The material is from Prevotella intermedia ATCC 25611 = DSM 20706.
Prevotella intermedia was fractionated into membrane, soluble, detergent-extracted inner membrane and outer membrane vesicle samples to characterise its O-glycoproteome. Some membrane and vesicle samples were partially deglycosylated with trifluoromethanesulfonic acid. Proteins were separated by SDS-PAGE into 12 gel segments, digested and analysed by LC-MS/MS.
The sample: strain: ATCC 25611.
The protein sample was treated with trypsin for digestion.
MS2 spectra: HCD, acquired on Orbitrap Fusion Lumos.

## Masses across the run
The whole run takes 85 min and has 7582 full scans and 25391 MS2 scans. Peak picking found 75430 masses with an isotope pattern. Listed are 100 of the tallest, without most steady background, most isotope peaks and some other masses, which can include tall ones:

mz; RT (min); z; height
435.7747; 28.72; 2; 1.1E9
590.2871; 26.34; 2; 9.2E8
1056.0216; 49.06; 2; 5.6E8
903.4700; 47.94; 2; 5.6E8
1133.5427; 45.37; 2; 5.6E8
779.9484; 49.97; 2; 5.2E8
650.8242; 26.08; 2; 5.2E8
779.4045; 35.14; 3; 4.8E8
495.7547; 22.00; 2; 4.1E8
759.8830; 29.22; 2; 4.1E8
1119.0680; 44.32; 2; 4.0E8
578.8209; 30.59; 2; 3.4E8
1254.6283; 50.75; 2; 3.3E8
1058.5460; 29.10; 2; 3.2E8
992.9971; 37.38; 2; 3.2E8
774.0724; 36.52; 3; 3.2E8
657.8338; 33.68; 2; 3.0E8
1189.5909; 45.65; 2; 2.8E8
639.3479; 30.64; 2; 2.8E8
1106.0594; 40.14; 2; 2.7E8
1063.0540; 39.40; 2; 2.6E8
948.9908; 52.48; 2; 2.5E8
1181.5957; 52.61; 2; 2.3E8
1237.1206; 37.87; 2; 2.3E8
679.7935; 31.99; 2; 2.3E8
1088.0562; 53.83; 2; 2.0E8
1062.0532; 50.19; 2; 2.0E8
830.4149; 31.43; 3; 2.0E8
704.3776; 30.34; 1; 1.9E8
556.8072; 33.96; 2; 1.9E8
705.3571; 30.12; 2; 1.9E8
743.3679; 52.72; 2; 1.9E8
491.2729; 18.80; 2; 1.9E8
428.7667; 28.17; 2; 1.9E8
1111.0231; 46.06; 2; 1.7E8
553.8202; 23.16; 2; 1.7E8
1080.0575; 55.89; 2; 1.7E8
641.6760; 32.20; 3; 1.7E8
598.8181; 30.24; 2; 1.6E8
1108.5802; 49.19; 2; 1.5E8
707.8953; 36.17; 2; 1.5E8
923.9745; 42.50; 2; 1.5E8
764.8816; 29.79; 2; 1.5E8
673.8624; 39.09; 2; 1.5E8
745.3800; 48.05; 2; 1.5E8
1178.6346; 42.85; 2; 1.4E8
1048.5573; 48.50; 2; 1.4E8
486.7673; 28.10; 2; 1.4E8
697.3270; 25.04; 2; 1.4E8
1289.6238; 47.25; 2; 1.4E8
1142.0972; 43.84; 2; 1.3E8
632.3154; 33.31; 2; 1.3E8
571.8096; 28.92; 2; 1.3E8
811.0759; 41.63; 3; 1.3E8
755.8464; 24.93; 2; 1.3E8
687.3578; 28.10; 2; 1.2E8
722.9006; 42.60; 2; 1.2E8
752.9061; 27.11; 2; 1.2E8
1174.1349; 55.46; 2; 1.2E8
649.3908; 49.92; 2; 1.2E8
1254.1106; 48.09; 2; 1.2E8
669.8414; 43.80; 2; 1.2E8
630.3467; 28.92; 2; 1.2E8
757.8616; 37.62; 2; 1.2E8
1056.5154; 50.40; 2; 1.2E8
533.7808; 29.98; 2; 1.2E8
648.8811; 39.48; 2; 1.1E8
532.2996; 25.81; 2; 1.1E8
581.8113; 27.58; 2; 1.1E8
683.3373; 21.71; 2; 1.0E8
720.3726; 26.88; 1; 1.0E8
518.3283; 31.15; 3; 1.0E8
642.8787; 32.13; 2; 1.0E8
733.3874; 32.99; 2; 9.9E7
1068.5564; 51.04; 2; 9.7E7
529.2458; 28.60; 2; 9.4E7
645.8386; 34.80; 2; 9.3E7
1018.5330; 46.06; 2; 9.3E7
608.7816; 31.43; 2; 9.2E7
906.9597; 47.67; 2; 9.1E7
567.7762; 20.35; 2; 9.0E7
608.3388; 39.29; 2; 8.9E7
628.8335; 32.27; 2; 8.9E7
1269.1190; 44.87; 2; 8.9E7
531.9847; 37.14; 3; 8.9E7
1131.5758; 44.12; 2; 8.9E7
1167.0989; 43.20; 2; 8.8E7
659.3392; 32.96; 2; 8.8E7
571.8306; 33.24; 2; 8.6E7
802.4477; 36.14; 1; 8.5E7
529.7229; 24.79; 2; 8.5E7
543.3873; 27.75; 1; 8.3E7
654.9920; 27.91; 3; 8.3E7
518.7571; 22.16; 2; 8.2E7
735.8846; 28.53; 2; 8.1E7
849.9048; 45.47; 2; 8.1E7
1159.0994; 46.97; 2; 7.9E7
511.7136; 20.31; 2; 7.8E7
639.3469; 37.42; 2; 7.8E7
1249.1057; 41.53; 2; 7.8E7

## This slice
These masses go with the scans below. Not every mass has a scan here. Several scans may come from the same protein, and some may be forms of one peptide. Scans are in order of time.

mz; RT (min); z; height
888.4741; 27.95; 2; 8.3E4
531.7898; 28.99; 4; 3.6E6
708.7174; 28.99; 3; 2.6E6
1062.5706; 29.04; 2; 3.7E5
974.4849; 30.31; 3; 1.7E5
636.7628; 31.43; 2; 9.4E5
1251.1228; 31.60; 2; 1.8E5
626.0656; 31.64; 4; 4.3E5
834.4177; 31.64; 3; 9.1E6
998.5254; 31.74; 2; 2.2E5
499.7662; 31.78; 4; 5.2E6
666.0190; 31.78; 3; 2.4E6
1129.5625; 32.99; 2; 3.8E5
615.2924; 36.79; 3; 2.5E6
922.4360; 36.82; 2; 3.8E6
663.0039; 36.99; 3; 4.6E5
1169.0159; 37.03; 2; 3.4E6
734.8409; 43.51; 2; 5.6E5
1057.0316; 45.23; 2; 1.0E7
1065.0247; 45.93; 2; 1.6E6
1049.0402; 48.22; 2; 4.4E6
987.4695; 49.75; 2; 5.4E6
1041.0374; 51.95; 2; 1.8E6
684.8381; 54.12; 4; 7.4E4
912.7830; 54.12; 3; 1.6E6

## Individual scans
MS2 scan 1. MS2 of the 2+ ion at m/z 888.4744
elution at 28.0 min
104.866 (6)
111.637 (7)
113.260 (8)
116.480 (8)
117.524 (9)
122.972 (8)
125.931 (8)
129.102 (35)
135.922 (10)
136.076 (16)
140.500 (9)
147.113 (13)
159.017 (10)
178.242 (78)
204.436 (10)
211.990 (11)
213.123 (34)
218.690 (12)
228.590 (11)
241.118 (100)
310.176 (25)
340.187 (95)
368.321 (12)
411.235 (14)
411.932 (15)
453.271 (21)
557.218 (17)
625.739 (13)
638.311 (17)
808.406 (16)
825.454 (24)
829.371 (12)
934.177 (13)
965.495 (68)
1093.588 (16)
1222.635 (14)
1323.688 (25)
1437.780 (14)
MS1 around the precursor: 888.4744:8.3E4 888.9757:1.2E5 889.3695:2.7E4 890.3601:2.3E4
Annotated peaks: no assignments
Best match: unknown

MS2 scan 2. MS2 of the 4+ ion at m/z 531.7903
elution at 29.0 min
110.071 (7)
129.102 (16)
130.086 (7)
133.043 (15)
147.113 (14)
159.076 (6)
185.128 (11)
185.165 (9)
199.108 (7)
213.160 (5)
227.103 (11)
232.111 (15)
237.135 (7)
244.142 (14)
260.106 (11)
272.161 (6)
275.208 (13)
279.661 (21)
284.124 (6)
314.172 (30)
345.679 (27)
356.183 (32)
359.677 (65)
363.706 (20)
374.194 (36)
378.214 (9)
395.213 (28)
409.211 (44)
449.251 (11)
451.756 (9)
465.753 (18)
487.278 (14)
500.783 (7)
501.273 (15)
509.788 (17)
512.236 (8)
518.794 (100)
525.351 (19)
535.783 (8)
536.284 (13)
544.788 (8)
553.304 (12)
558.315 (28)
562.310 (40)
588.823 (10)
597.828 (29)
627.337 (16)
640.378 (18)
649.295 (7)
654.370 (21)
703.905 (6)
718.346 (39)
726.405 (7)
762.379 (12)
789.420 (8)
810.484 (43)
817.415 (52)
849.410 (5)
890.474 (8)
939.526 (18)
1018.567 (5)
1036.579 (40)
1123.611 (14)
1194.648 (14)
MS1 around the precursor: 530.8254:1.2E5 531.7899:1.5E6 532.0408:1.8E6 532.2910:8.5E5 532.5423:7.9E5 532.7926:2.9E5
Annotated peaks: y1 +K at 147.113 | y2 +K at 275.208 | y4 +HI at 525.351 | y5 +D at 640.378 | y7 +GI at 810.484 | y8 +E at 939.526 | y9 +P at 1036.579 | y9²⁺ at 518.794 | y10 +S at 1123.611 | y10²⁺ at 562.310 | y11 +A at 1194.648 | y11²⁺ at 597.828 | y12²⁺ +I at 654.370 | y13²⁺ +V at 703.905 | b2 +HV at 237.135 | b3 +H at 374.194 | b4 +I at 487.278 | b4²⁺ at 244.142 | b5 +A at 558.315 | b5²⁺ at 279.661 | b6 +C[Carbamidomethyl] at 718.346 | b6²⁺ at 359.677 | b7 +V at 817.415 | b7²⁺ at 409.211 | b8²⁺ +I at 465.753 | b9²⁺ +A at 501.273 | b10²⁺ +S at 544.788 | y1-H2O at 129.102 | y1-NH3 at 130.086 | y9-H2O at 1018.567 | y9-H2O²⁺ at 509.788 | y10-H2O²⁺ at 553.304 | y11-H2O²⁺ at 588.823 | b3-H2O at 356.183 | b10-H2O²⁺ at 535.783 | a7 at 789.420 | int. AS at 159.076 | int. IA at 185.128 | int. VI-CO at 185.165 | int. PE-CO at 199.108 | int. VI at 213.160 | int. PE at 227.103 | int. C[Carbamidomethyl]V-CO at 232.111 | int. C[Carbamidomethyl]V at 260.106 | int. IAS at 272.161 | int. PEG at 284.124 | int. PEGID at 512.236 | int. PEGIDH at 649.295 | H immonium at 110.071 | C(cam) immonium at 133.043
Best match: HVHIAC[Carbamidomethyl]VIASPEGIDHIKK, 99%
Protein: Uracil phosphoribosyltransferase (CLI71_04605, A0A0H5B2J0)

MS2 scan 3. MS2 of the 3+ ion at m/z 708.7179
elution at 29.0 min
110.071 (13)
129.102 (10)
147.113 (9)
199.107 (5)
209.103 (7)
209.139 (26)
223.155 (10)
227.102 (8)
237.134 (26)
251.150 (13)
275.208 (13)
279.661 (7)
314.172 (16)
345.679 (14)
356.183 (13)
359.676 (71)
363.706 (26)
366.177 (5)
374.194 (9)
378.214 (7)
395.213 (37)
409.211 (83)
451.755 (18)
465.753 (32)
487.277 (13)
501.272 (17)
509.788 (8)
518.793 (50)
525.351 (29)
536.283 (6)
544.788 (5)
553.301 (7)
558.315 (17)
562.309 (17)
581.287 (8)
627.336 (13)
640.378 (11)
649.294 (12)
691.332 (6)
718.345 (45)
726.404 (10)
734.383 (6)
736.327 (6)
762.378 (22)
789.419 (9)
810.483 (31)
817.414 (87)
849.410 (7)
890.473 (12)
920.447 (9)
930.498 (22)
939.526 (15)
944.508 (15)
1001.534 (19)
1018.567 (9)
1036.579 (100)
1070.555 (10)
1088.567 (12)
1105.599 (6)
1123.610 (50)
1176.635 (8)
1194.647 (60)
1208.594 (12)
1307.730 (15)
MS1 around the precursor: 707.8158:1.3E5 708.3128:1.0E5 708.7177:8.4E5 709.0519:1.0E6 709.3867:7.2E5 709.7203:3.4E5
Same neutral mass as scan 2, in a different charge state and at about the same time. The peaks in common include that scan's y5, y7, y8, y9, y9²⁺, y10, y10²⁺ and y11.
Annotated peaks: y1 +K at 147.113 | y2 +K at 275.208 | y4 +HI at 525.351 | y5 +D at 640.378 | y7 +GI at 810.483 | y8 +E at 939.526 | y9 +P at 1036.579 | y9²⁺ at 518.793 | y10 +S at 1123.610 | y10²⁺ at 562.309 | y11 +A at 1194.647 | y12 +I at 1307.730 | y17²⁺ at 944.508 | b2 +HV at 237.134 | b3 +H at 374.194 | b4 +I at 487.277 | b5 +A at 558.315 | b5²⁺ at 279.661 | b6 +C[Carbamidomethyl] at 718.345 | b6²⁺ at 359.676 | b7 +V at 817.414 | b7²⁺ at 409.211 | b8 +I at 930.498 | b8²⁺ at 465.753 | b9 +A at 1001.534 | b9²⁺ at 501.272 | b10 +S at 1088.567 | b10²⁺ at 544.788 | y1-H2O at 129.102 | y9-H2O at 1018.567 | y9-H2O²⁺ at 509.788 | y10-H2O at 1105.599 | y10-H2O²⁺ at 553.301 | y11-H2O at 1176.635 | b3-H2O at 356.183 | b10-H2O at 1070.555 | a2 at 209.139 | a7 at 789.419 | int. PE-CO at 199.107 | int. HI-CO at 223.155 | int. PE at 227.102 | int. HI at 251.150 | int. IDH at 366.177 | int. PEGIDH at 649.294 | H immonium at 110.071
Best match: HVHIAC[Carbamidomethyl]VIASPEGIDHIKK, 99%
Protein: Uracil phosphoribosyltransferase (CLI71_04605, A0A0H5B2J0)

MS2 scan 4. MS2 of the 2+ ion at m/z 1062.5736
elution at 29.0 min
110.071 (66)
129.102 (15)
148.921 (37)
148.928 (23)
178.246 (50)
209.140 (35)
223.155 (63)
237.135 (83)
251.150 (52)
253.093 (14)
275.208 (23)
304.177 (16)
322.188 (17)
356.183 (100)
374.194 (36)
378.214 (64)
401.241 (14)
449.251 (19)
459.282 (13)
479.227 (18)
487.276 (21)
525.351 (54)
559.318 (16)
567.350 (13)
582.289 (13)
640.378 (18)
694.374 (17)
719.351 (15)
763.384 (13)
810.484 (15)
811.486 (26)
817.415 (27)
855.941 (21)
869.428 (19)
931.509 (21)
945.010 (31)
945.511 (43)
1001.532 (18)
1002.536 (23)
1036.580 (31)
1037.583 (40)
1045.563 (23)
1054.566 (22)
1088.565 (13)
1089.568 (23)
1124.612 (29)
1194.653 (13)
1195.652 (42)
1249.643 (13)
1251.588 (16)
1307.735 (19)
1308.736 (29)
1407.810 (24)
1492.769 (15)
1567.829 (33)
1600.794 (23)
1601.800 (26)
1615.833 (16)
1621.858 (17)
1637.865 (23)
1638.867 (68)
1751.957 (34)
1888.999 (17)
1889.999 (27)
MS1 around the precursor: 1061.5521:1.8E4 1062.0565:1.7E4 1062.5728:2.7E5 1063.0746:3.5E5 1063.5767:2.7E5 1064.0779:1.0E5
Same neutral mass as scan 2, in a different charge state and at about the same time. Recurring here: scan 2's b4, b7, y2, y4, y5, y7, y9 and y11.
Annotated peaks: y2 +KK at 275.208 | y4 +HI at 525.351 | y5 +D at 640.378 | y7 +GI at 810.484 | y9 +PE at 1036.580 | y11 +AS at 1194.653 | y12 +I at 1307.735 | y15 +AC[Carbamidomethyl]V at 1637.865 | b2 +HV at 237.135 | b3 +H at 374.194 | b4 +I at 487.276 | b7 +AC[Carbamidomethyl]V at 817.415 | b9 +IA at 1001.532 | b10 +S at 1088.565 | y1-H2O at 129.102 | b3-H2O at 356.183 | a2 at 209.140 | a4 at 459.282 | int. HIA at 322.188 | H immonium at 110.071 | b9 M+1 at 1002.536 | y12 M+1 at 1308.736
Best match: HVHIAC[Carbamidomethyl]VIASPEGIDHIKK, 99%
Protein: Uracil phosphoribosyltransferase (CLI71_04605, A0A0H5B2J0)

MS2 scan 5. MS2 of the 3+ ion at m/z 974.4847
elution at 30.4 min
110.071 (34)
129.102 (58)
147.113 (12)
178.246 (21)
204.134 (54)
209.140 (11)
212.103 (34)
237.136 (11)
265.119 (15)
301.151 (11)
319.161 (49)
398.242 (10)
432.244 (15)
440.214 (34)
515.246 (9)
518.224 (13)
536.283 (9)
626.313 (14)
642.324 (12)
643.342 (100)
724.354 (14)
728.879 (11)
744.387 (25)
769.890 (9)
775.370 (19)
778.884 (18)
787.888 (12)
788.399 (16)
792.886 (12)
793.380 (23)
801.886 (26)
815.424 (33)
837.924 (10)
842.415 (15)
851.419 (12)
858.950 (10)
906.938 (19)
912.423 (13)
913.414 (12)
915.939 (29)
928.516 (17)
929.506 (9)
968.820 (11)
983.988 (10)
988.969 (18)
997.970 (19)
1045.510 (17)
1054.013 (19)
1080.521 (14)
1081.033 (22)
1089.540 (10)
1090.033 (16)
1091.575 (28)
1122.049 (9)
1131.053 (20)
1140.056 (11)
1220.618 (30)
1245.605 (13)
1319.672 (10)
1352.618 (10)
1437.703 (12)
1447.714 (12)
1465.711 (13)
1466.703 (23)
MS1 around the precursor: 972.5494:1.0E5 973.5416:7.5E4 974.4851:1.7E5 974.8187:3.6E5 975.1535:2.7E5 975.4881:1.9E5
Annotated peaks: y1 +K at 147.113 | y2 +G at 204.134 | y3 +D at 319.161 | y4 +I at 432.244 | y6 +PN at 643.342 | y7 +T at 744.387 | y8 +A at 815.424 | y9 +L at 928.516 | y10 +Y at 1091.575 | y11 +E at 1220.618 | y12 +V at 1319.672 | y13²⁺ +H at 728.879 | b6 at 793.380 | b11 at 1352.618 | b12 +I at 1465.711 | b13²⁺ +H at 801.886 | b14²⁺ +V at 851.419 | b15²⁺ +E at 915.939 | b17²⁺ +YL at 1054.013 | b18²⁺ +A at 1089.540 | b19²⁺ +T at 1140.056 | b21²⁺ +PN at 1245.605 | y1-H2O at 129.102 | y3-H2O at 301.151 | y6-NH3 at 626.313 | b4-H2O at 518.224 | b6-H2O at 775.370 | b7-H2O at 912.423 | b7-NH3 at 913.414 | b12-H2O at 1447.714 | b12-H2O²⁺ at 724.354 | b13-H2O²⁺ at 792.886 | b14-H2O²⁺ at 842.415 | b15-H2O²⁺ at 906.938 | b16-NH3²⁺ at 988.969 | b17-NH3²⁺ at 1045.510 | b18-H2O²⁺ at 1080.521 | b18-NH3²⁺ at 1081.033 | b19-H2O²⁺ at 1131.053 | a2 at 265.119 | a12 at 1437.703 | precursor-NH3³⁺ at 968.820 | int. HV-CO at 209.140 | int. PN at 212.103 | int. HV at 237.136 | int. PNID at 440.214 | H immonium at 110.071 | b18²⁺ M+1 at 1090.033
Best match: EYKDKEHHEVGIHVEYLATPNIDGK, 99%
Protein: Uracil phosphoribosyltransferase (CLI71_04605, A0A0H5B2J0)

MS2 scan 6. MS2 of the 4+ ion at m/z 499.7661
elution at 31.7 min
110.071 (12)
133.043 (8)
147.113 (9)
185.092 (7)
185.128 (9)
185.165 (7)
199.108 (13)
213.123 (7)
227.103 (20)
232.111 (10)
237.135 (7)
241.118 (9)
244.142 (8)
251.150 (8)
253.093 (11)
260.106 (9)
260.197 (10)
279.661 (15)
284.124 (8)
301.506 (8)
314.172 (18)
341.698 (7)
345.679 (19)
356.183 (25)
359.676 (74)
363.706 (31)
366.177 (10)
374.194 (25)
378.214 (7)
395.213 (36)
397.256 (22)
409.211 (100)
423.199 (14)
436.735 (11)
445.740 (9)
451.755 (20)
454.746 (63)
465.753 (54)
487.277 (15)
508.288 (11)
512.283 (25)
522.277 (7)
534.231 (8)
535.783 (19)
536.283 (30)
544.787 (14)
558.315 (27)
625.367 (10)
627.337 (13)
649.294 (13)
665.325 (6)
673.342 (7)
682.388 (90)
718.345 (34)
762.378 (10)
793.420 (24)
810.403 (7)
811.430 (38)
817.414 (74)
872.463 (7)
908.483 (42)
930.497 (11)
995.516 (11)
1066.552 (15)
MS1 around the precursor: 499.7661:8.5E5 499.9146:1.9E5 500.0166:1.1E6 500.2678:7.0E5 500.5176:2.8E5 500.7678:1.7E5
Against scan 3, this peptide measures about 128.10 Da lighter. Shared peaks include scan 3's b6, b6²⁺, b7, b7²⁺, b8, b8²⁺, b10²⁺ and y1. Shifted by that mass: that scan's y4 to 397.256 (y3 here), y5 to 512.283 (y4 here), y7 to 682.388 (y6 here), y8 to 811.430 (y7 here), y9 to 908.483 (y8 here).
Annotated peaks: y1 +K at 147.113 | y2 +I at 260.197 | y3 +H at 397.256 | y4 +D at 512.283 | y5 +I at 625.367 | y6 +G at 682.388 | y6²⁺ at 341.698 | y7 +E at 811.430 | y8 +P at 908.483 | y8²⁺ at 454.746 | y9 +S at 995.516 | y10 +A at 1066.552 | b2 +HV at 237.135 | b3 +H at 374.194 | b4 +I at 487.277 | b4²⁺ at 244.142 | b5 +A at 558.315 | b5²⁺ at 279.661 | b6 +C[Carbamidomethyl] at 718.345 | b6²⁺ at 359.676 | b7 +V at 817.414 | b7²⁺ at 409.211 | b8 +I at 930.497 | b8²⁺ at 465.753 | b10²⁺ +AS at 544.787 | y7-H2O at 793.420 | y8-H2O²⁺ at 445.740 | b10-H2O²⁺ at 535.783 | int. SP at 185.092 | int. IA at 185.128 | int. PE-CO at 199.108 | int. PE at 227.103 | int. C[Carbamidomethyl]V-CO at 232.111 | int. HI at 251.150 | int. DH at 253.093 | int. C[Carbamidomethyl]V at 260.106 | int. PEG at 284.124 | int. IDH at 366.177 | int. GIDH at 423.199 | int. PEGIDH at 649.294 | H immonium at 110.071 | C(cam) immonium at 133.043
Best match: HVHIAC[Carbamidomethyl]VIASPEGIDHIK, 99%
Protein: Uracil phosphoribosyltransferase (CLI71_04605, A0A0H5B2J0)

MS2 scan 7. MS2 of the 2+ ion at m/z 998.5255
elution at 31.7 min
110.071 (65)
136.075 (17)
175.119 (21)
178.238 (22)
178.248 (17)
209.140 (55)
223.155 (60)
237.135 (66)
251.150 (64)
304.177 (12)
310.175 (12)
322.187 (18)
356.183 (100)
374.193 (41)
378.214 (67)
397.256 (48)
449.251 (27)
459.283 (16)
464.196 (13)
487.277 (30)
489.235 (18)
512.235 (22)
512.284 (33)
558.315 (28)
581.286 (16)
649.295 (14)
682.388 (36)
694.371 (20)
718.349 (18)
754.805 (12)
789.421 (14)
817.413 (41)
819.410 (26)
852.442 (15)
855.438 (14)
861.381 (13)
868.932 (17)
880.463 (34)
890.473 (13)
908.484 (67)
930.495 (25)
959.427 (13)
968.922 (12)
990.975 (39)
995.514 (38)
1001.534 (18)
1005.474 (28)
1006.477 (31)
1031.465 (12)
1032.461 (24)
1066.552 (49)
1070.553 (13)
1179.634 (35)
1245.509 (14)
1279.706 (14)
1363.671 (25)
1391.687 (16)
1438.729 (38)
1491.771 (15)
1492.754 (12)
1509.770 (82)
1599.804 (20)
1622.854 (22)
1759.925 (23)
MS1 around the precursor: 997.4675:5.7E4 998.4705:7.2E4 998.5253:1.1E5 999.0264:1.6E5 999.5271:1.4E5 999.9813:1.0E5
Same neutral mass as scan 6, in a different charge state and at about the same time. Recurring here: scan 6's b7, b8, y3, y4, y6, y8, y9 and y10.
Annotated peaks: y3 +HIK at 397.256 | y4 +D at 512.284 | y6 +GI at 682.388 | y8 +PE at 908.484 | y9 +S at 995.514 | y10 +A at 1066.552 | y11 +I at 1179.634 | y13 +C[Carbamidomethyl]V at 1438.729 | y14 +A at 1509.770 | y15 +I at 1622.854 | y16 +H at 1759.925 | y16²⁺ at 880.463 | b2 +HV at 237.135 | b3 +H at 374.193 | b4 +I at 487.277 | b5 +A at 558.315 | b6 +C[Carbamidomethyl] at 718.349 | b7 +V at 817.413 | b8 +I at 930.495 | b9 +A at 1001.534 | b15 at 1599.804 | b16²⁺ +H at 868.932 | y8-H2O at 890.473 | y14-H2O at 1491.771 | y14-NH3 at 1492.754 | b3-H2O at 356.183 | b10-H2O at 1070.553 | a2 at 209.140 | a4 at 459.283 | a7 at 789.421 | int. HI-CO at 223.155 | int. HI at 251.150 | int. HIA at 322.187 | int. PEGID at 512.235 | int. PEGIDH at 649.295 | H immonium at 110.071
Best match: HVHIAC[Carbamidomethyl]VIASPEGIDHIK, 99%
Protein: Uracil phosphoribosyltransferase (CLI71_04605, A0A0H5B2J0)

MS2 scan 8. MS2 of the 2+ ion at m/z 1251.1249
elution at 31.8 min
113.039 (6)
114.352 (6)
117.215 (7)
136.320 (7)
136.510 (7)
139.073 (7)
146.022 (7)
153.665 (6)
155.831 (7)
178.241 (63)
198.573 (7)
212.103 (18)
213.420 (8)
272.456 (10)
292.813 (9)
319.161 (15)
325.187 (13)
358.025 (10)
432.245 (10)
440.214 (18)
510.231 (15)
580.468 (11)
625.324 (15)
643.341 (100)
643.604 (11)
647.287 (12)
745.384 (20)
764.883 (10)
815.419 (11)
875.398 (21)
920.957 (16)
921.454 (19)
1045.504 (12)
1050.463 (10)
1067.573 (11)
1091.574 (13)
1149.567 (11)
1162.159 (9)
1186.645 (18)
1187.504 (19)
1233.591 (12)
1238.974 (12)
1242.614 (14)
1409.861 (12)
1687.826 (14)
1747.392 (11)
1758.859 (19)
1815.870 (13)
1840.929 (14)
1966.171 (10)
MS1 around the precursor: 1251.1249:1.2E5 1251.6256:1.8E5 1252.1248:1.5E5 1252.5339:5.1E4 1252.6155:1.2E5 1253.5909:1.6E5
Compared with scan 5, the neutral mass is about 420.20 Da lighter. The peaks in common include that scan's y3, y4, y6, y8 and y10. Shifted by that mass: scan 5's b12 to 1045.504 (b9 here).
Annotated peaks: y3 +DGK at 319.161 | y4 +I at 432.245 | y6 +PN at 643.341 | y8 +AT at 815.419 | y10 +YL at 1091.574 | b4 at 510.231 | b5 +H at 647.287 | b7 +EV at 875.398 | b9 +GI at 1045.504 | b20²⁺ at 1149.567 | y6-H2O at 625.324 | b16-H2O²⁺ at 920.957 | b16-NH3²⁺ at 921.454 | precursor-NH3²⁺ at 1242.614 | int. PN at 212.103 | int. PNI at 325.187 | int. PNID at 440.214
Best match: DKEHHEVGIHVEYLATPNIDGK, 90%
Protein: Uracil phosphoribosyltransferase (CLI71_04605, A0A0H5B2J0)

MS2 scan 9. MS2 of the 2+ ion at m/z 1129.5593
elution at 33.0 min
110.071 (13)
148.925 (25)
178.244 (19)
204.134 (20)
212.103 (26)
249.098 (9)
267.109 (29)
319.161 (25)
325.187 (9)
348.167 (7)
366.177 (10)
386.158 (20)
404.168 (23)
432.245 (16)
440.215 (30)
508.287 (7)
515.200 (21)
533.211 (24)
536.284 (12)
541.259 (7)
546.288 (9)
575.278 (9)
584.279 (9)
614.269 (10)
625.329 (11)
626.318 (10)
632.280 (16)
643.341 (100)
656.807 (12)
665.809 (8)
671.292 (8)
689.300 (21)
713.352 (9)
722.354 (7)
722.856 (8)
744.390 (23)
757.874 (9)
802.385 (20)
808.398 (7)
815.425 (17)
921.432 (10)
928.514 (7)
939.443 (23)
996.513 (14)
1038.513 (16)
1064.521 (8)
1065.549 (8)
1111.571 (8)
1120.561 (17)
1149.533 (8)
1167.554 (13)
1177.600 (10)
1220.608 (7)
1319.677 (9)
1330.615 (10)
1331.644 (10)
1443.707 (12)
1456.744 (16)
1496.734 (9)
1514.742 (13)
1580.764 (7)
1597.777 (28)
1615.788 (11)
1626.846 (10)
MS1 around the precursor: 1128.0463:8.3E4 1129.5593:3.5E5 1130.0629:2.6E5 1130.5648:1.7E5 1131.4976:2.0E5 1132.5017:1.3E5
Compared with scan 8, this peptide measures about 243.13 Da lighter. The peaks in common include scan 8's y3, y4, y6 and y8. Shifted by that mass: that scan's b7 to 632.280 (b5 here), b9 to 802.385 (b7 here).
Annotated peaks: y2 +GK at 204.134 | y3 +D at 319.161 | y4 +I at 432.245 | y5 +N at 546.288 | y6 +P at 643.341 | y7 +T at 744.390 | y8 +A at 815.425 | y9 +L at 928.514 | y11 +EY at 1220.608 | y12 +V at 1319.677 | y13 +H at 1456.744 | y15 +GI at 1626.846 | y18²⁺ +HEV at 996.513 | b2 +EH at 267.109 | b3 +H at 404.168 | b4 +E at 533.211 | b5 +V at 632.280 | b6 +G at 689.300 | b7 +I at 802.385 | b8 +H at 939.443 | b9 +V at 1038.513 | b10 +E at 1167.554 | b10²⁺ at 584.279 | b11 +Y at 1330.615 | b11²⁺ at 665.809 | b12 +L at 1443.707 | b12²⁺ at 722.354 | b13 +A at 1514.742 | b13²⁺ at 757.874 | b14 +T at 1615.788 | b14²⁺ at 808.398 | y6-H2O at 625.329 | y6-NH3 at 626.318 | b2-H2O at 249.098 | b3-H2O at 386.158 | b4-H2O at 515.200 | b5-H2O at 614.269 | b6-H2O at 671.292 | b8-H2O at 921.432 | b10-H2O²⁺ at 575.278 | b11-H2O²⁺ at 656.807 | b12-H2O²⁺ at 713.352 | b13-H2O at 1496.734 | b14-H2O at 1597.777 | precursor-H2O²⁺ at 1120.561 | int. PN at 212.103 | int. PNI at 325.187 | int. HEV-H2O at 348.167 | int. HEV at 366.177 | int. PNID at 440.215 | H immonium at 110.071 | b12²⁺ M+1 at 722.856
Best match: EHHEVGIHVEYLATPNIDGK, 99%
Protein: Uracil phosphoribosyltransferase (CLI71_04605, A0A0H5B2J0)

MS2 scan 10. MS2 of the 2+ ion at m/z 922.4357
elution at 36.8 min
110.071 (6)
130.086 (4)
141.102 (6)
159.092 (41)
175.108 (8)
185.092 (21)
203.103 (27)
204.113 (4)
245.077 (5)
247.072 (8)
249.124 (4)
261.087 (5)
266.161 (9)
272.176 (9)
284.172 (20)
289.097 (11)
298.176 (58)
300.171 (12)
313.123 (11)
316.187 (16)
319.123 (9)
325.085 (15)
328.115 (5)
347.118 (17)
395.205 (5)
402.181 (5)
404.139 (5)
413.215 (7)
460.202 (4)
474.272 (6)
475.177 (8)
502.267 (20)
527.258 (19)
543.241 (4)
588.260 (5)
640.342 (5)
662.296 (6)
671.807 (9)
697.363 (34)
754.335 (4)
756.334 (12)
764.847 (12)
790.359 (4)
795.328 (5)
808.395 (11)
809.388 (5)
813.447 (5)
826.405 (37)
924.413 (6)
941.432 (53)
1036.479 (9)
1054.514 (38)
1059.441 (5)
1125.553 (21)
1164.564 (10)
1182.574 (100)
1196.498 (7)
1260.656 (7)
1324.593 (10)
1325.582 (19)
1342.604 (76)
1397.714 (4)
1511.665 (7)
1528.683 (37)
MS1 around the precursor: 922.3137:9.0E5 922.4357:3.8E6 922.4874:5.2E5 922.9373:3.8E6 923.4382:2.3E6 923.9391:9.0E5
Annotated peaks: y2 +HK at 284.172 | y3 +E at 413.215 | y4 +N at 527.258 | y5 +L at 640.342 | y6 +G at 697.363 | y7 +E at 826.405 | y8 +D at 941.432 | y9 +I at 1054.514 | y10 +A at 1125.553 | y11 +G at 1182.574 | y12 +C[Carbamidomethyl] at 1342.604 | y12²⁺ at 671.807 | y13 +W at 1528.683 | y13²⁺ at 764.847 | b2 +TT at 203.103 | b3 +I at 316.187 | b4 +W at 502.267 | b5 +C[Carbamidomethyl] at 662.296 | b7 +GA at 790.359 | y1-NH3 at 130.086 | y2-H2O at 266.161 | y3-H2O at 395.205 | y7-H2O at 808.395 | y8-NH3 at 924.413 | y11-H2O at 1164.564 | y12-H2O at 1324.593 | y12-NH3 at 1325.582 | y13-NH3 at 1511.665 | y13-NH3²⁺ at 756.334 | b2-H2O at 185.092 | b3-H2O at 298.176 | a2 at 175.108 | a4 at 474.272 | int. DE at 245.077 | int. IW-CO at 272.176 | int. C[Carbamidomethyl]GA at 289.097 | int. IW at 300.171 | int. WC[Carbamidomethyl]-CO at 319.123 | int. WC[Carbamidomethyl] at 347.118 | int. C[Carbamidomethyl]GAI at 402.181 | int. WC[Carbamidomethyl]G at 404.139 | int. IWC[Carbamidomethyl] at 460.202 | int. WC[Carbamidomethyl]GA at 475.177 | H immonium at 110.071 | W immonium at 159.092
Best match: TTIWC[Carbamidomethyl]GAIDEGLNEHK, 99%
Protein: Uracil phosphoribosyltransferase (CLI71_04605, A0A0H5B2J0)

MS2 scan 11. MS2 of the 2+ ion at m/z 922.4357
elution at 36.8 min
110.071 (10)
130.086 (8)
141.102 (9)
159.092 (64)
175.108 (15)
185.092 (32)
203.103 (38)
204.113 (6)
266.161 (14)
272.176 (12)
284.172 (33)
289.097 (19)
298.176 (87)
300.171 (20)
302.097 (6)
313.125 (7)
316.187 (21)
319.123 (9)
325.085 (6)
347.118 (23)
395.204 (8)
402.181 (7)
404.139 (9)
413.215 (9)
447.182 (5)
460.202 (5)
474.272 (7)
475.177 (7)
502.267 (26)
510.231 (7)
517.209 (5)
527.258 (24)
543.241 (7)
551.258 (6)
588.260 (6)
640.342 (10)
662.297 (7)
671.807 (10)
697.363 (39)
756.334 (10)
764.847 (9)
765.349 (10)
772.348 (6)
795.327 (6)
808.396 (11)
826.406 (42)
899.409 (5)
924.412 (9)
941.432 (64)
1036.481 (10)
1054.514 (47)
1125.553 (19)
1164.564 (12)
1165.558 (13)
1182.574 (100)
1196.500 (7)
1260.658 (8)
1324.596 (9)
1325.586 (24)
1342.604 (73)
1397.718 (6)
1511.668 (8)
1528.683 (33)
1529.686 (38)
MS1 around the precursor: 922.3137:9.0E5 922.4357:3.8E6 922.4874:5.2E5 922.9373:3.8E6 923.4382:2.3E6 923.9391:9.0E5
Same precursor as scan 10 and at about the same time. The peaks in common include scan 10's y8, y9, y10, y11, y12, y12²⁺, y13 and y13²⁺.
Annotated peaks: y2 +HK at 284.172 | y3 +E at 413.215 | y4 +N at 527.258 | y5 +L at 640.342 | y6 +G at 697.363 | y7 +E at 826.406 | y8 +D at 941.432 | y9 +I at 1054.514 | y10 +A at 1125.553 | y11 +G at 1182.574 | y12 +C[Carbamidomethyl] at 1342.604 | y12²⁺ at 671.807 | y13 +W at 1528.683 | y13²⁺ at 764.847 | b2 +TT at 203.103 | b3 +I at 316.187 | b4 +W at 502.267 | b5 +C[Carbamidomethyl] at 662.297 | y1-NH3 at 130.086 | y2-H2O at 266.161 | y3-H2O at 395.204 | y4-NH3 at 510.231 | y7-H2O at 808.396 | y8-NH3 at 924.412 | y11-H2O at 1164.564 | y11-NH3 at 1165.558 | y12-H2O at 1324.596 | y12-NH3 at 1325.586 | y13-NH3 at 1511.668 | y13-NH3²⁺ at 756.334 | b2-H2O at 185.092 | b3-H2O at 298.176 | b7-H2O at 772.348 | a2 at 175.108 | a4 at 474.272 | int. IW-CO at 272.176 | int. C[Carbamidomethyl]GA at 289.097 | int. IW at 300.171 | int. DEG at 302.097 | int. WC[Carbamidomethyl]-CO at 319.123 | int. WC[Carbamidomethyl] at 347.118 | int. C[Carbamidomethyl]GAI at 402.181 | int. WC[Carbamidomethyl]G at 404.139 | int. IWC[Carbamidomethyl] at 460.202 | int. WC[Carbamidomethyl]GA at 475.177 | H immonium at 110.071 | W immonium at 159.092 | y13²⁺ M+1 at 765.349 | y13 M+1 at 1529.686
Best match: TTIWC[Carbamidomethyl]GAIDEGLNEHK, 99%
Protein: Uracil phosphoribosyltransferase (CLI71_04605, A0A0H5B2J0)

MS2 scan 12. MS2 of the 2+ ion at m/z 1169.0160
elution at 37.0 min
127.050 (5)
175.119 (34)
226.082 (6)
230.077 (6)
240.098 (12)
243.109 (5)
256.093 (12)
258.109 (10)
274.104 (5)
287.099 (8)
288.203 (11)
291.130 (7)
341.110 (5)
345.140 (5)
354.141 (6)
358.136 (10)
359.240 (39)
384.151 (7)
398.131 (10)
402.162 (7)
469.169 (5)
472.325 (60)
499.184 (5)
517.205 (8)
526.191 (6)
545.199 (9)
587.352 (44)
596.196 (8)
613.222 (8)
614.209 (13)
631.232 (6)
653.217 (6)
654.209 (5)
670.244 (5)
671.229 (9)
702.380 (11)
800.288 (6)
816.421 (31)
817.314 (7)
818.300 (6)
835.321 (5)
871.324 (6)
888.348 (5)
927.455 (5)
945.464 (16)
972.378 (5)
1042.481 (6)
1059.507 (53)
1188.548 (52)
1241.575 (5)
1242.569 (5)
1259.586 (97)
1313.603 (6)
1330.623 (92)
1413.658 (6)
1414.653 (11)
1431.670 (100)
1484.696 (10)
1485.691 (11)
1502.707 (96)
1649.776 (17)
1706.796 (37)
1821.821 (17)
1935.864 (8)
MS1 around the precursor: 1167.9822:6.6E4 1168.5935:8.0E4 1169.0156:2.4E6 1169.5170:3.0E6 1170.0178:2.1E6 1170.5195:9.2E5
Annotated peaks: no assignments
Best match: not identified

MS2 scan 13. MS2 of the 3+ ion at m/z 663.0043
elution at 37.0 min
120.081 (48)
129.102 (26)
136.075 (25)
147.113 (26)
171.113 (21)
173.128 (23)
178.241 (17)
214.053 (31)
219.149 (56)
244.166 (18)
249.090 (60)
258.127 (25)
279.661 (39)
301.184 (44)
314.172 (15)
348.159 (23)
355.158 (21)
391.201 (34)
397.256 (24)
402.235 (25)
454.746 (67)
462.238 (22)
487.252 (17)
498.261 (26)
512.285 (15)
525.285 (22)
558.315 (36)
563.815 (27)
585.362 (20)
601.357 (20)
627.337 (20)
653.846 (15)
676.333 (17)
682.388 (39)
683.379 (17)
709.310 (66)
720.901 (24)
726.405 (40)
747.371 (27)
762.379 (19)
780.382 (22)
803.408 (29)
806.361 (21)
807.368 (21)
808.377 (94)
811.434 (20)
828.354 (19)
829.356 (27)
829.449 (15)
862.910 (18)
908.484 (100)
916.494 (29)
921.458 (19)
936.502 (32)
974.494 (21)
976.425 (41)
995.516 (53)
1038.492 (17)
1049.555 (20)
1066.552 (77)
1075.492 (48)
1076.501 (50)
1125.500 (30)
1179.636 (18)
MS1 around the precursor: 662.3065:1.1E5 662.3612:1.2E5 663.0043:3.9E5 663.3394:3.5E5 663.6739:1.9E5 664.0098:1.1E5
Against scan 6, the neutral mass is about 9.04 Da lighter. Shared peaks include that scan's y3, y4, y6, y7, y8, y8²⁺, y9 and y10. Shifted by that mass, divided by the ion's charge: that scan's b6 to 709.310, b6²⁺ to 355.158, b7 to 808.377, b8 to 921.458.
Annotated peaks: y1 +K at 147.113 | y3 +HI at 397.256 | y4 +D at 512.285 | y6 +GI at 682.388 | y7 +E at 811.434 | y8 +P at 908.484 | y8²⁺ at 454.746 | y9 +S at 995.516 | y9²⁺ at 498.261 | y10 +A at 1066.552 | y11 +I at 1179.636 | b5 at 558.315 | b5²⁺ at 279.661 | b6 +C[Trioxidation] at 709.310 | b6²⁺ at 355.158 | b7 +V at 808.377 | b8 +I at 921.458 | y1-H2O at 129.102 | b9-H2O at 974.494 | a7 at 780.382
Best match: HVHIAC[Trioxidation]VIASPEGIDHIK, 90%
Protein: Uracil phosphoribosyltransferase (CLI71_04605, A0A0H5B2J0)

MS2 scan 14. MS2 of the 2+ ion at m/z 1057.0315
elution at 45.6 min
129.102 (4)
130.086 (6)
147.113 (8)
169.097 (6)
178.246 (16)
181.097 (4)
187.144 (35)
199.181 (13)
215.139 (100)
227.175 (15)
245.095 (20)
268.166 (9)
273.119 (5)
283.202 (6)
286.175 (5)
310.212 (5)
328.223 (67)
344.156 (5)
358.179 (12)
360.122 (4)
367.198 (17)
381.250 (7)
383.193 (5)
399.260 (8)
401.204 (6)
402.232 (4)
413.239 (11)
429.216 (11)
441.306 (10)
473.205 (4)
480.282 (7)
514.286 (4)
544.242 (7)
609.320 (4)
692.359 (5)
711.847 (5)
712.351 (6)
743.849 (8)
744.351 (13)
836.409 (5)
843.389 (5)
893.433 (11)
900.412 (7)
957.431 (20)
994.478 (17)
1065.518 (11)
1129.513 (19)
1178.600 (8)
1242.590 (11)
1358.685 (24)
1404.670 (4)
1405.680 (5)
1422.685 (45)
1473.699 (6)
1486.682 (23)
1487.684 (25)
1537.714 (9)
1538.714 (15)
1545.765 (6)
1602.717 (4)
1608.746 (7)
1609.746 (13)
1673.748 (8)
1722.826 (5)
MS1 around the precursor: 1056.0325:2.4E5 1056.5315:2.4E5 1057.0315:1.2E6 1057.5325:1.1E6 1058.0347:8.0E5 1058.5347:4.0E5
Annotated peaks: y1 +K at 147.113 | y3 +GY at 367.198 | y4 +L at 480.282 | y5 +E at 609.320 | y7 +SM[Oxidation] at 843.389 | y8 +G at 900.412 | y9 +G at 957.431 | y11 +AT at 1129.513 | y12 +L at 1242.590 | y14 +PM[Oxidation] at 1486.682 | y14²⁺ at 743.849 | b2 +TL at 215.139 | b3 +I at 328.223 | b4 +I at 441.306 | y1-H2O at 129.102 | y1-NH3 at 130.086 | y6-CH4SO at 692.359 | y8-CH4SO at 836.409 | y9-CH4SO at 893.433 | y10-CH4SO at 994.478 | y11-CH4SO at 1065.518 | y12-CH4SO at 1178.600 | y14-CH4SO at 1422.685 | y14-CH4SO²⁺ at 711.847 | y15-CH4SO at 1537.714 | y16-CH4SO at 1608.746 | b3-H2O at 310.212 | a2 at 187.144 | int. LI-CO at 199.181 | int. LI at 227.175 | int. PM[Oxidation] at 245.095 | int. LAT-H2O at 268.166 | int. LAT at 286.175 | int. PM[Oxidation]L at 358.179 | int. DPM[Oxidation] at 360.122 | int. IIAD at 413.239 | int. PM[Oxidation]LA at 429.216 | int. DPM[Oxidation]L at 473.205 | y14-CH4SO²⁺ M+1 at 712.351 | y14²⁺ M+1 at 744.351 | y14 M+1 at 1487.684 | y15-CH4SO M+1 at 1538.714 | y16-CH4SO M+1 at 1609.746
Best match: TLIIADPM[Oxidation]LATGGSM[Oxidation]ELGYK, 99%
Protein: Uracil phosphoribosyltransferase (CLI71_04605, A0A0H5B2J0)

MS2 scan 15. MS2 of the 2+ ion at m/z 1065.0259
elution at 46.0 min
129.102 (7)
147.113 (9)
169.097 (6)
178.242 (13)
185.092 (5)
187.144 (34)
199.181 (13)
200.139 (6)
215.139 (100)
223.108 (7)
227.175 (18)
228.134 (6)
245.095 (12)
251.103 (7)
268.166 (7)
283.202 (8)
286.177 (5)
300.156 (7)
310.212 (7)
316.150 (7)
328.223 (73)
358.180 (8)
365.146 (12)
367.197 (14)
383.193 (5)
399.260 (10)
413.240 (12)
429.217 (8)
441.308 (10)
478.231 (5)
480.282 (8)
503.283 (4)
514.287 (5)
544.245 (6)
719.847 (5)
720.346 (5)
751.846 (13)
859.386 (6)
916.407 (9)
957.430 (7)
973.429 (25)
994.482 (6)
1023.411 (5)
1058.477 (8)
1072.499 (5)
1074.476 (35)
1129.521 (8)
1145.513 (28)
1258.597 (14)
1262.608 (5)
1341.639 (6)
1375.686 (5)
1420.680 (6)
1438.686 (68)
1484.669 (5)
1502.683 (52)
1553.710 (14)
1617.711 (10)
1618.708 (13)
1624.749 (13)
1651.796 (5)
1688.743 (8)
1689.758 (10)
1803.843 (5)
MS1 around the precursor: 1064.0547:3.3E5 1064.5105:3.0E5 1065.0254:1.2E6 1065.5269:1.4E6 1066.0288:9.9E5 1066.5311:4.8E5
Relative to scan 14, this peptide measures about 15.99 Da heavier. Shared peaks include that scan's b2, b3, b4, y1, y3 and y4. Moved by the same mass: that scan's y7 to 859.386, y8 to 916.407, y9 to 973.429, y11 to 1145.513, y12 to 1258.597.
Annotated peaks: y1 +K at 147.113 | y3 +GY at 367.197 | y4 +L at 480.282 | y7 +SM[Dioxidation]E at 859.386 | y8 +G at 916.407 | y9 +G at 973.429 | y10 +T at 1074.476 | y11 +A at 1145.513 | y12 +L at 1258.597 | y14 +PM[Oxidation] at 1502.683 | y14²⁺ at 751.846 | y15 +D at 1617.711 | y16 +A at 1688.743 | b2 +TL at 215.139 | b3 +I at 328.223 | b4 +I at 441.308 | y1-H2O at 129.102 | y13-CH4SO at 1341.639 | y14-CH4SO at 1438.686 | y14-H2O at 1484.669 | y14-CH4SO²⁺ at 719.847 | y15-CH4SO at 1553.710 | y16-CH4SO at 1624.749 | b3-H2O at 310.212 | a2 at 187.144 | int. LI-CO at 199.181 | int. LI at 227.175 | int. PM[Oxidation] at 245.095 | int. LAT-H2O at 268.166 | int. LAT at 286.177 | int. IAD at 300.156 | int. PM[Oxidation]L at 358.180 | int. IIAD at 413.240 | int. PM[Oxidation]LA at 429.217 | y14-CH4SO²⁺ M+1 at 720.346 | y15 M+1 at 1618.708 | y16 M+1 at 1689.758
Best match: TLIIADPM[Oxidation]LATGGSM[Dioxidation]ELGYK, 85%
Protein: Uracil phosphoribosyltransferase (CLI71_04605, A0A0H5B2J0)

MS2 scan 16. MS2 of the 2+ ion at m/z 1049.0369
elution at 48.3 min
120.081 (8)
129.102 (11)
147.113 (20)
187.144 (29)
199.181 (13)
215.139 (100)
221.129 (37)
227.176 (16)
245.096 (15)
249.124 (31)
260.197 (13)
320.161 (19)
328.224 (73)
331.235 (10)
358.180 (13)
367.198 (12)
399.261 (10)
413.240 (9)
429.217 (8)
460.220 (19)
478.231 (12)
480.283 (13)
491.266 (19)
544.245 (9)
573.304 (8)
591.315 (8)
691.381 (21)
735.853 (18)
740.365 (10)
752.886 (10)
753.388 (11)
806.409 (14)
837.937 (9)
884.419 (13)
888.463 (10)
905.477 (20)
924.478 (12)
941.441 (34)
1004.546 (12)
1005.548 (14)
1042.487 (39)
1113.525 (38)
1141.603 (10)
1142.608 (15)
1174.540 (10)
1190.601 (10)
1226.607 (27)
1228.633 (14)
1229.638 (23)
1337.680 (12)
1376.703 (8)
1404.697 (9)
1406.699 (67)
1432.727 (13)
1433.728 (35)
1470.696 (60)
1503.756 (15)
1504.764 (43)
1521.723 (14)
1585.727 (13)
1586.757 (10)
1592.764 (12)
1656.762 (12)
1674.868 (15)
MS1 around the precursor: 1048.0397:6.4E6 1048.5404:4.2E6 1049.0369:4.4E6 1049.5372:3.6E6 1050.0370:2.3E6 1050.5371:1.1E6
Compared with scan 14, the neutral mass is about 15.99 Da lighter. The peaks in common include that scan's b2, b3, y1, y3 and y4. Moved by the same mass: that scan's y8 to 884.419, y9 to 941.441, y11 to 1113.525, y12 to 1226.607, y14 to 1470.696.
Annotated peaks: y1 +K at 147.113 | y3 +GY at 367.198 | y4 +L at 480.283 | y6 +ME at 740.365 | y8 +GS at 884.419 | y9 +G at 941.441 | y10 +T at 1042.487 | y11 +A at 1113.525 | y12 +L at 1226.607 | y14 +PM[Oxidation] at 1470.696 | y14²⁺ at 735.853 | y15 +D at 1585.727 | y16 +A at 1656.762 | b2 +TL at 215.139 | b3 +I at 328.224 | y1-H2O at 129.102 | y5-H2O at 591.315 | y14-CH4SO at 1406.699 | y15-CH4SO at 1521.723 | y16-CH4SO at 1592.764 | a2 at 187.144 | int. LI-CO at 199.181 | int. LI at 227.176 | int. PM[Oxidation] at 245.096 | int. PM[Oxidation]L at 358.180 | int. IIAD at 413.240 | int. PM[Oxidation]LA at 429.217
Best match: TLIIADPM[Oxidation]LATGGSMELGYK, 99%
Protein: Uracil phosphoribosyltransferase (CLI71_04605, A0A0H5B2J0)
Likely also present: TFATGIAGFSHVVDSIC[Carbamidomethyl]AIK/2 at m/z 1047.54, with b2 at 249.124 | y2 at 260.197 | b3 at 320.161 | y3 at 331.235 | b5 at 478.231 | y4 at 491.266 | y6 at 691.381 | y7 at 806.409 | y8 at 905.477 | y9 at 1004.546 | y10 at 1141.603 | y11 at 1228.633 | y13 at 1432.727 | y14 at 1503.756

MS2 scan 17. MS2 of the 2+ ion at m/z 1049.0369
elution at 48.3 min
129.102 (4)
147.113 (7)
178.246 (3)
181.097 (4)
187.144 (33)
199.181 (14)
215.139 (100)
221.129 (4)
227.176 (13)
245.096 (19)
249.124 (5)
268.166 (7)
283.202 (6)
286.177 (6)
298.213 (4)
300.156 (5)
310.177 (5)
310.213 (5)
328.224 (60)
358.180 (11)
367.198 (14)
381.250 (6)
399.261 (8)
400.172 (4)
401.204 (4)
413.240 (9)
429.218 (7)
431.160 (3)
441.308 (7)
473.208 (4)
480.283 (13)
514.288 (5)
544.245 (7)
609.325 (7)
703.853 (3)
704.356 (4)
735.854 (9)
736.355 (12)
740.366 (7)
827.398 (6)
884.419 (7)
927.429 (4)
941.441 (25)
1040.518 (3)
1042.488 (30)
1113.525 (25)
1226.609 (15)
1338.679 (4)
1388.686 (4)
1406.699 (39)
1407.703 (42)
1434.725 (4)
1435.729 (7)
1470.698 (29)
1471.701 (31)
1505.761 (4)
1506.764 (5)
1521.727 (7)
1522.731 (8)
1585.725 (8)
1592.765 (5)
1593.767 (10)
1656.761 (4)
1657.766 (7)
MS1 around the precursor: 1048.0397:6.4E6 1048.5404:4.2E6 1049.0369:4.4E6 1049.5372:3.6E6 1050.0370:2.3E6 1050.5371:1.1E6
Same precursor as scan 16 and at about the same time. Recurring here: scan 16's y9, y10, y11, y12, y14, y14²⁺, y15 and y16.
Annotated peaks: y1 +K at 147.113 | y2 +Y at 310.177 | y3 +G at 367.198 | y4 +L at 480.283 | y5 +E at 609.325 | y6 +M at 740.366 | y7 +S at 827.398 | y8 +G at 884.419 | y9 +G at 941.441 | y10 +T at 1042.488 | y11 +A at 1113.525 | y12 +L at 1226.609 | y14 +PM[Oxidation] at 1470.698 | y14²⁺ at 735.854 | y15 +D at 1585.725 | y16 +A at 1656.761 | b2 +TL at 215.139 | b3 +I at 328.224 | b4 +I at 441.308 | y1-H2O at 129.102 | y14-CH4SO at 1406.699 | y14-CH4SO²⁺ at 703.853 | y15-CH4SO at 1521.727 | y16-CH4SO at 1592.765 | b3-H2O at 310.213 | a2 at 187.144 | precursor-NH3²⁺ at 1040.518 | int. LI-CO at 199.181 | int. LI at 227.176 | int. PM[Oxidation] at 245.096 | int. LAT-H2O at 268.166 | int. LAT at 286.177 | int. IIA at 298.213 | int. IAD at 300.156 | int. PM[Oxidation]L at 358.180 | int. IIAD at 413.240 | int. PM[Oxidation]LA at 429.218 | int. ADPM[Oxidation] at 431.160 | int. DPM[Oxidation]L at 473.208 | y14-CH4SO²⁺ M+1 at 704.356 | y14²⁺ M+1 at 736.355 | y14-CH4SO M+1 at 1407.703 | y14 M+1 at 1471.701 | y15-CH4SO M+1 at 1522.731 | y16-CH4SO M+1 at 1593.767 | y16 M+1 at 1657.766
Best match: TLIIADPM[Oxidation]LATGGSMELGYK, 99%
Protein: Uracil phosphoribosyltransferase (CLI71_04605, A0A0H5B2J0)

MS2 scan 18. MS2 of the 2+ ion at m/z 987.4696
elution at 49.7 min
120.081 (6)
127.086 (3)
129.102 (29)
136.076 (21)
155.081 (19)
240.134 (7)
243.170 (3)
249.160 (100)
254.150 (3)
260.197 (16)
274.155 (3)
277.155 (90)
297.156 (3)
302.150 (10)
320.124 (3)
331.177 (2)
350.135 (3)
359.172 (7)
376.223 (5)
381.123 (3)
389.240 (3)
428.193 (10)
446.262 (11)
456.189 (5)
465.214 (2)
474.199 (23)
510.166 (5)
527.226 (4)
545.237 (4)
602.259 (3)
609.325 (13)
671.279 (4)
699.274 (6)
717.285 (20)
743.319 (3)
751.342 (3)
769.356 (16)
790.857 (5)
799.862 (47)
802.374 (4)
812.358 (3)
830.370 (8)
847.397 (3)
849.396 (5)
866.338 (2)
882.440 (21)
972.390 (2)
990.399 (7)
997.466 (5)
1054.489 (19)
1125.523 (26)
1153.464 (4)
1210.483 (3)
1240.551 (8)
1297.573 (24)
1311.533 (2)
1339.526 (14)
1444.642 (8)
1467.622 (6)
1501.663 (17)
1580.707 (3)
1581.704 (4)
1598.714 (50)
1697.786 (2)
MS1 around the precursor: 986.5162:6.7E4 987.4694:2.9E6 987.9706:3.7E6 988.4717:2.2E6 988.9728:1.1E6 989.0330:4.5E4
Annotated peaks: y2 +KL at 260.197 | y3 +E at 389.240 | y4 +G at 446.262 | y5 +Y at 609.325 | y6 +C[Carbamidomethyl] at 769.356 | y7 +L at 882.440 | y8 +D at 997.466 | y9 +G at 1054.489 | y10 +A at 1125.523 | y11 +D at 1240.551 | y12 +G at 1297.573 | y13 +F at 1444.642 | y14 +G at 1501.663 | y14²⁺ at 751.342 | y15 +P at 1598.714 | y15²⁺ at 799.862 | y16 +V at 1697.786 | y16²⁺ at 849.396 | b2 +YI at 277.155 | b3 +V at 376.223 | y2-NH3 at 243.170 | y15-H2O at 1580.707 | y15-NH3 at 1581.704 | y15-H2O²⁺ at 790.857 | a2 at 249.160 | int. PG-CO at 127.086 | int. PG at 155.081 | int. VPG at 254.150 | int. PGF at 302.150 | int. FGD at 320.124 | int. YGE at 350.135 | int. PGFG at 359.172 | int. C[Carbamidomethyl]YG at 381.123 | int. PGFGD at 474.199 | int. C[Carbamidomethyl]YGE at 510.166 | int. PGFGDA at 545.237 | F immonium at 120.081 | Y immonium at 136.076
Best match: YIVPGFGDAGDLC[Carbamidomethyl]YGEKL, 99%
Protein: Uracil phosphoribosyltransferase (CLI71_04605, A0A0H5B2J0)

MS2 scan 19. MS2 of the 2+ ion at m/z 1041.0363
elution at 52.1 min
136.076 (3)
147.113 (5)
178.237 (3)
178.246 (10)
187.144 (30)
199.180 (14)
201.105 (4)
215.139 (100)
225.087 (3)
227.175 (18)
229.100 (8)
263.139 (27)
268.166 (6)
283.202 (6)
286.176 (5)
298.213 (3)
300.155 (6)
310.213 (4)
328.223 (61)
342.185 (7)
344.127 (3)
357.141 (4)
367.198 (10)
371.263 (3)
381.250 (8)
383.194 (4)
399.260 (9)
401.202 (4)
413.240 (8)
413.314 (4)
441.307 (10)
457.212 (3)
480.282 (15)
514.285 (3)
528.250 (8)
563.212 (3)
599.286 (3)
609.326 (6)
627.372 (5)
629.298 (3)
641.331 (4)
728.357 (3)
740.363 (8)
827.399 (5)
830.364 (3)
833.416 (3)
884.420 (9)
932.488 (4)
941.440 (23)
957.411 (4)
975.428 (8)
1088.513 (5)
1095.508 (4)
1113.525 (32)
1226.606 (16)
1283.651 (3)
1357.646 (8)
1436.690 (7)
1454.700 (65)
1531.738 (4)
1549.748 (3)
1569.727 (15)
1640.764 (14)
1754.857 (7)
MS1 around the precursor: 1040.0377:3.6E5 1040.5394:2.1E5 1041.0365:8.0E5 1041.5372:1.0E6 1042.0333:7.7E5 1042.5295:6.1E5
Compared with scan 16, this peptide measures about 16.00 Da lighter. The peaks in common include scan 16's y1, y3, y4, y6, y8, y9, y11 and y12. Shifted by that mass: scan 16's y14 to 1454.700, y15 to 1569.727, y16 to 1640.764.
Annotated peaks: y1 +K at 147.113 | y3 +GY at 367.198 | y4 +L at 480.282 | y5 +E at 609.326 | y6 +M at 740.363 | y7 +S at 827.399 | y8 +G at 884.420 | y9 +G at 941.440 | y11 +AT at 1113.525 | y12 +L at 1226.606 | y13 +M at 1357.646 | y14 +P at 1454.700 | y15 +D at 1569.727 | y16 +A at 1640.764 | b2 +TL at 215.139 | b3 +I at 328.223 | b4 +I at 441.307 | b6 +AD at 627.372 | y11-H2O at 1095.508 | y14-H2O at 1436.690 | b3-H2O at 310.213 | a2 at 187.144 | a4 at 413.314 | int. LI-CO at 199.180 | int. PM-CO at 201.105 | int. LI at 227.175 | int. PM at 229.100 | int. LAT-H2O at 268.166 | int. LAT at 286.176 | int. IIA at 298.213 | int. IAD at 300.155 | int. PML at 342.185 | int. DPM at 344.127 | int. IIAD at 413.240 | int. DPML at 457.212 | Y immonium at 136.076
Best match: TLIIADPMLATGGSMELGYK, 99%
Protein: Uracil phosphoribosyltransferase (CLI71_04605, A0A0H5B2J0)

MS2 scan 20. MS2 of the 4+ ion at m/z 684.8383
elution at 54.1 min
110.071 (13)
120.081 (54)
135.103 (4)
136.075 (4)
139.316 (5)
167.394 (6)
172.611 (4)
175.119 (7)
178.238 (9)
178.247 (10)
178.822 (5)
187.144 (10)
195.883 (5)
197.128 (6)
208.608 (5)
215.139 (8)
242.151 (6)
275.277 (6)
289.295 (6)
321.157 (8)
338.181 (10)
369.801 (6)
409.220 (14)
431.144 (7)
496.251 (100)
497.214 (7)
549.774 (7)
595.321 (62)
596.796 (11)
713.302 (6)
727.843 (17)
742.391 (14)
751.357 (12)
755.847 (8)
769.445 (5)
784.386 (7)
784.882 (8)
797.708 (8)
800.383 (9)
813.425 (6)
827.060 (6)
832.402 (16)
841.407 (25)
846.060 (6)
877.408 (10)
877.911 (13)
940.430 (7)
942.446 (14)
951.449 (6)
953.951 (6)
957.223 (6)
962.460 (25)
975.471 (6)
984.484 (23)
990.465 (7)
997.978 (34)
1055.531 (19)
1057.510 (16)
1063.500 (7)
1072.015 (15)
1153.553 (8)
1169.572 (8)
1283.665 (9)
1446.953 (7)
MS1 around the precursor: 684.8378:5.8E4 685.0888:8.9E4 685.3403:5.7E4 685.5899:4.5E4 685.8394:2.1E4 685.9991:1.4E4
Annotated peaks: y1 +R at 175.119 | y2 +Y at 338.181 | y3 +A at 409.220 | y4 +S at 496.251 | y5 +V at 595.321 | y6 +F at 742.391 | y7 +A at 813.425 | y9 +GN at 984.484 | y11²⁺ +HA at 596.796 | y13²⁺ +FD at 727.843 | y14²⁺ +I at 784.386 | y19²⁺ at 1057.510 | y22³⁺ +PFH at 832.402 | b3 +AGL at 242.151 | b9 at 942.446 | b10 +L at 1055.531 | b11 +N at 1169.572 | b15²⁺ at 841.407 | b18²⁺ +AGN at 962.460 | b19²⁺ +A at 997.978 | b23³⁺ at 800.383 | y2-NH3 at 321.157 | b18-NH3²⁺ at 953.951 | int. PFHN[Deamidated] at 497.214 | H immonium at 110.071 | F immonium at 120.081 | Y immonium at 136.075 | y14²⁺ M+1 at 784.882
Best match: AGLPFHN[Deamidated]GFLNIFDHAGNAFVSAYR, 95%
Protein: Uracil phosphoribosyltransferase (CLI71_04605, A0A0H5B2J0)

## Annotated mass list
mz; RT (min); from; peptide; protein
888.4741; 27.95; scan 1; unlabelled; -
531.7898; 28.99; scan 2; HVHIAC[Carbamidomethyl]VIASPEGIDHIKK; Uracil phosphoribosyltransferase (A0A0H5B2J0)
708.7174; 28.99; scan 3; HVHIAC[Carbamidomethyl]VIASPEGIDHIKK; Uracil phosphoribosyltransferase (A0A0H5B2J0)
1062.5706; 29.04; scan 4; HVHIAC[Carbamidomethyl]VIASPEGIDHIKK; Uracil phosphoribosyltransferase (A0A0H5B2J0)
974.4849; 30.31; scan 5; EYKDKEHHEVGIHVEYLATPNIDGK; Uracil phosphoribosyltransferase (A0A0H5B2J0)
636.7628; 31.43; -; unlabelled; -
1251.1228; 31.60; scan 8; DKEHHEVGIHVEYLATPNIDGK; Uracil phosphoribosyltransferase (A0A0H5B2J0)
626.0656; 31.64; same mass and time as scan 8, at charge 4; DKEHHEVGIHVEYLATPNIDGK; Uracil phosphoribosyltransferase (A0A0H5B2J0)
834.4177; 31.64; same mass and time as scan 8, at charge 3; DKEHHEVGIHVEYLATPNIDGK; Uracil phosphoribosyltransferase (A0A0H5B2J0)
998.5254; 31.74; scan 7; HVHIAC[Carbamidomethyl]VIASPEGIDHIK; Uracil phosphoribosyltransferase (A0A0H5B2J0)
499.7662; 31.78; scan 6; HVHIAC[Carbamidomethyl]VIASPEGIDHIK; Uracil phosphoribosyltransferase (A0A0H5B2J0)
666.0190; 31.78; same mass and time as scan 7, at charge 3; HVHIAC[Carbamidomethyl]VIASPEGIDHIK; Uracil phosphoribosyltransferase (A0A0H5B2J0)
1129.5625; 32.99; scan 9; EHHEVGIHVEYLATPNIDGK; Uracil phosphoribosyltransferase (A0A0H5B2J0)
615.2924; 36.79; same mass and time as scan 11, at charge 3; TTIWC[Carbamidomethyl]GAIDEGLNEHK; Uracil phosphoribosyltransferase (A0A0H5B2J0)
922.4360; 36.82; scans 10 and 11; TTIWC[Carbamidomethyl]GAIDEGLNEHK; Uracil phosphoribosyltransferase (A0A0H5B2J0)
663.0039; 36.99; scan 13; HVHIAC[Trioxidation]VIASPEGIDHIK; Uracil phosphoribosyltransferase (A0A0H5B2J0)
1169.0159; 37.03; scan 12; unlabelled; -
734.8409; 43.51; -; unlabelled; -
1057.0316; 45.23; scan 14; TLIIADPM[Oxidation]LATGGSM[Oxidation]ELGYK; Uracil phosphoribosyltransferase (A0A0H5B2J0)
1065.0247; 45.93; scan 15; TLIIADPM[Oxidation]LATGGSM[Dioxidation]ELGYK; Uracil phosphoribosyltransferase (A0A0H5B2J0)
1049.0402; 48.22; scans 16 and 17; TLIIADPM[Oxidation]LATGGSMELGYK; Uracil phosphoribosyltransferase (A0A0H5B2J0)
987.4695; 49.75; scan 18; YIVPGFGDAGDLC[Carbamidomethyl]YGEKL; Uracil phosphoribosyltransferase (A0A0H5B2J0)
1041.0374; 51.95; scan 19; TLIIADPMLATGGSMELGYK; Uracil phosphoribosyltransferase (A0A0H5B2J0)
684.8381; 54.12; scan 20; AGLPFHN[Deamidated]GFLNIFDHAGNAFVSAYR; Uracil phosphoribosyltransferase (A0A0H5B2J0)
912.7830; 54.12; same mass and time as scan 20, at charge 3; AGLPFHN[Deamidated]GFLNIFDHAGNAFVSAYR; Uracil phosphoribosyltransferase (A0A0H5B2J0)

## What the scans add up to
- Scans 2, 3, 4, 5, 6, 7, 8, 9, 10, 11, 13, 14, 15, 16, 17, 18, 19 and 20: 9 peptides of Uracil phosphoribosyltransferase (CLI71_04605, A0A0H5B2J0). These scans cover residues 82-151, 161-179 and 186-219 of its 219 residues.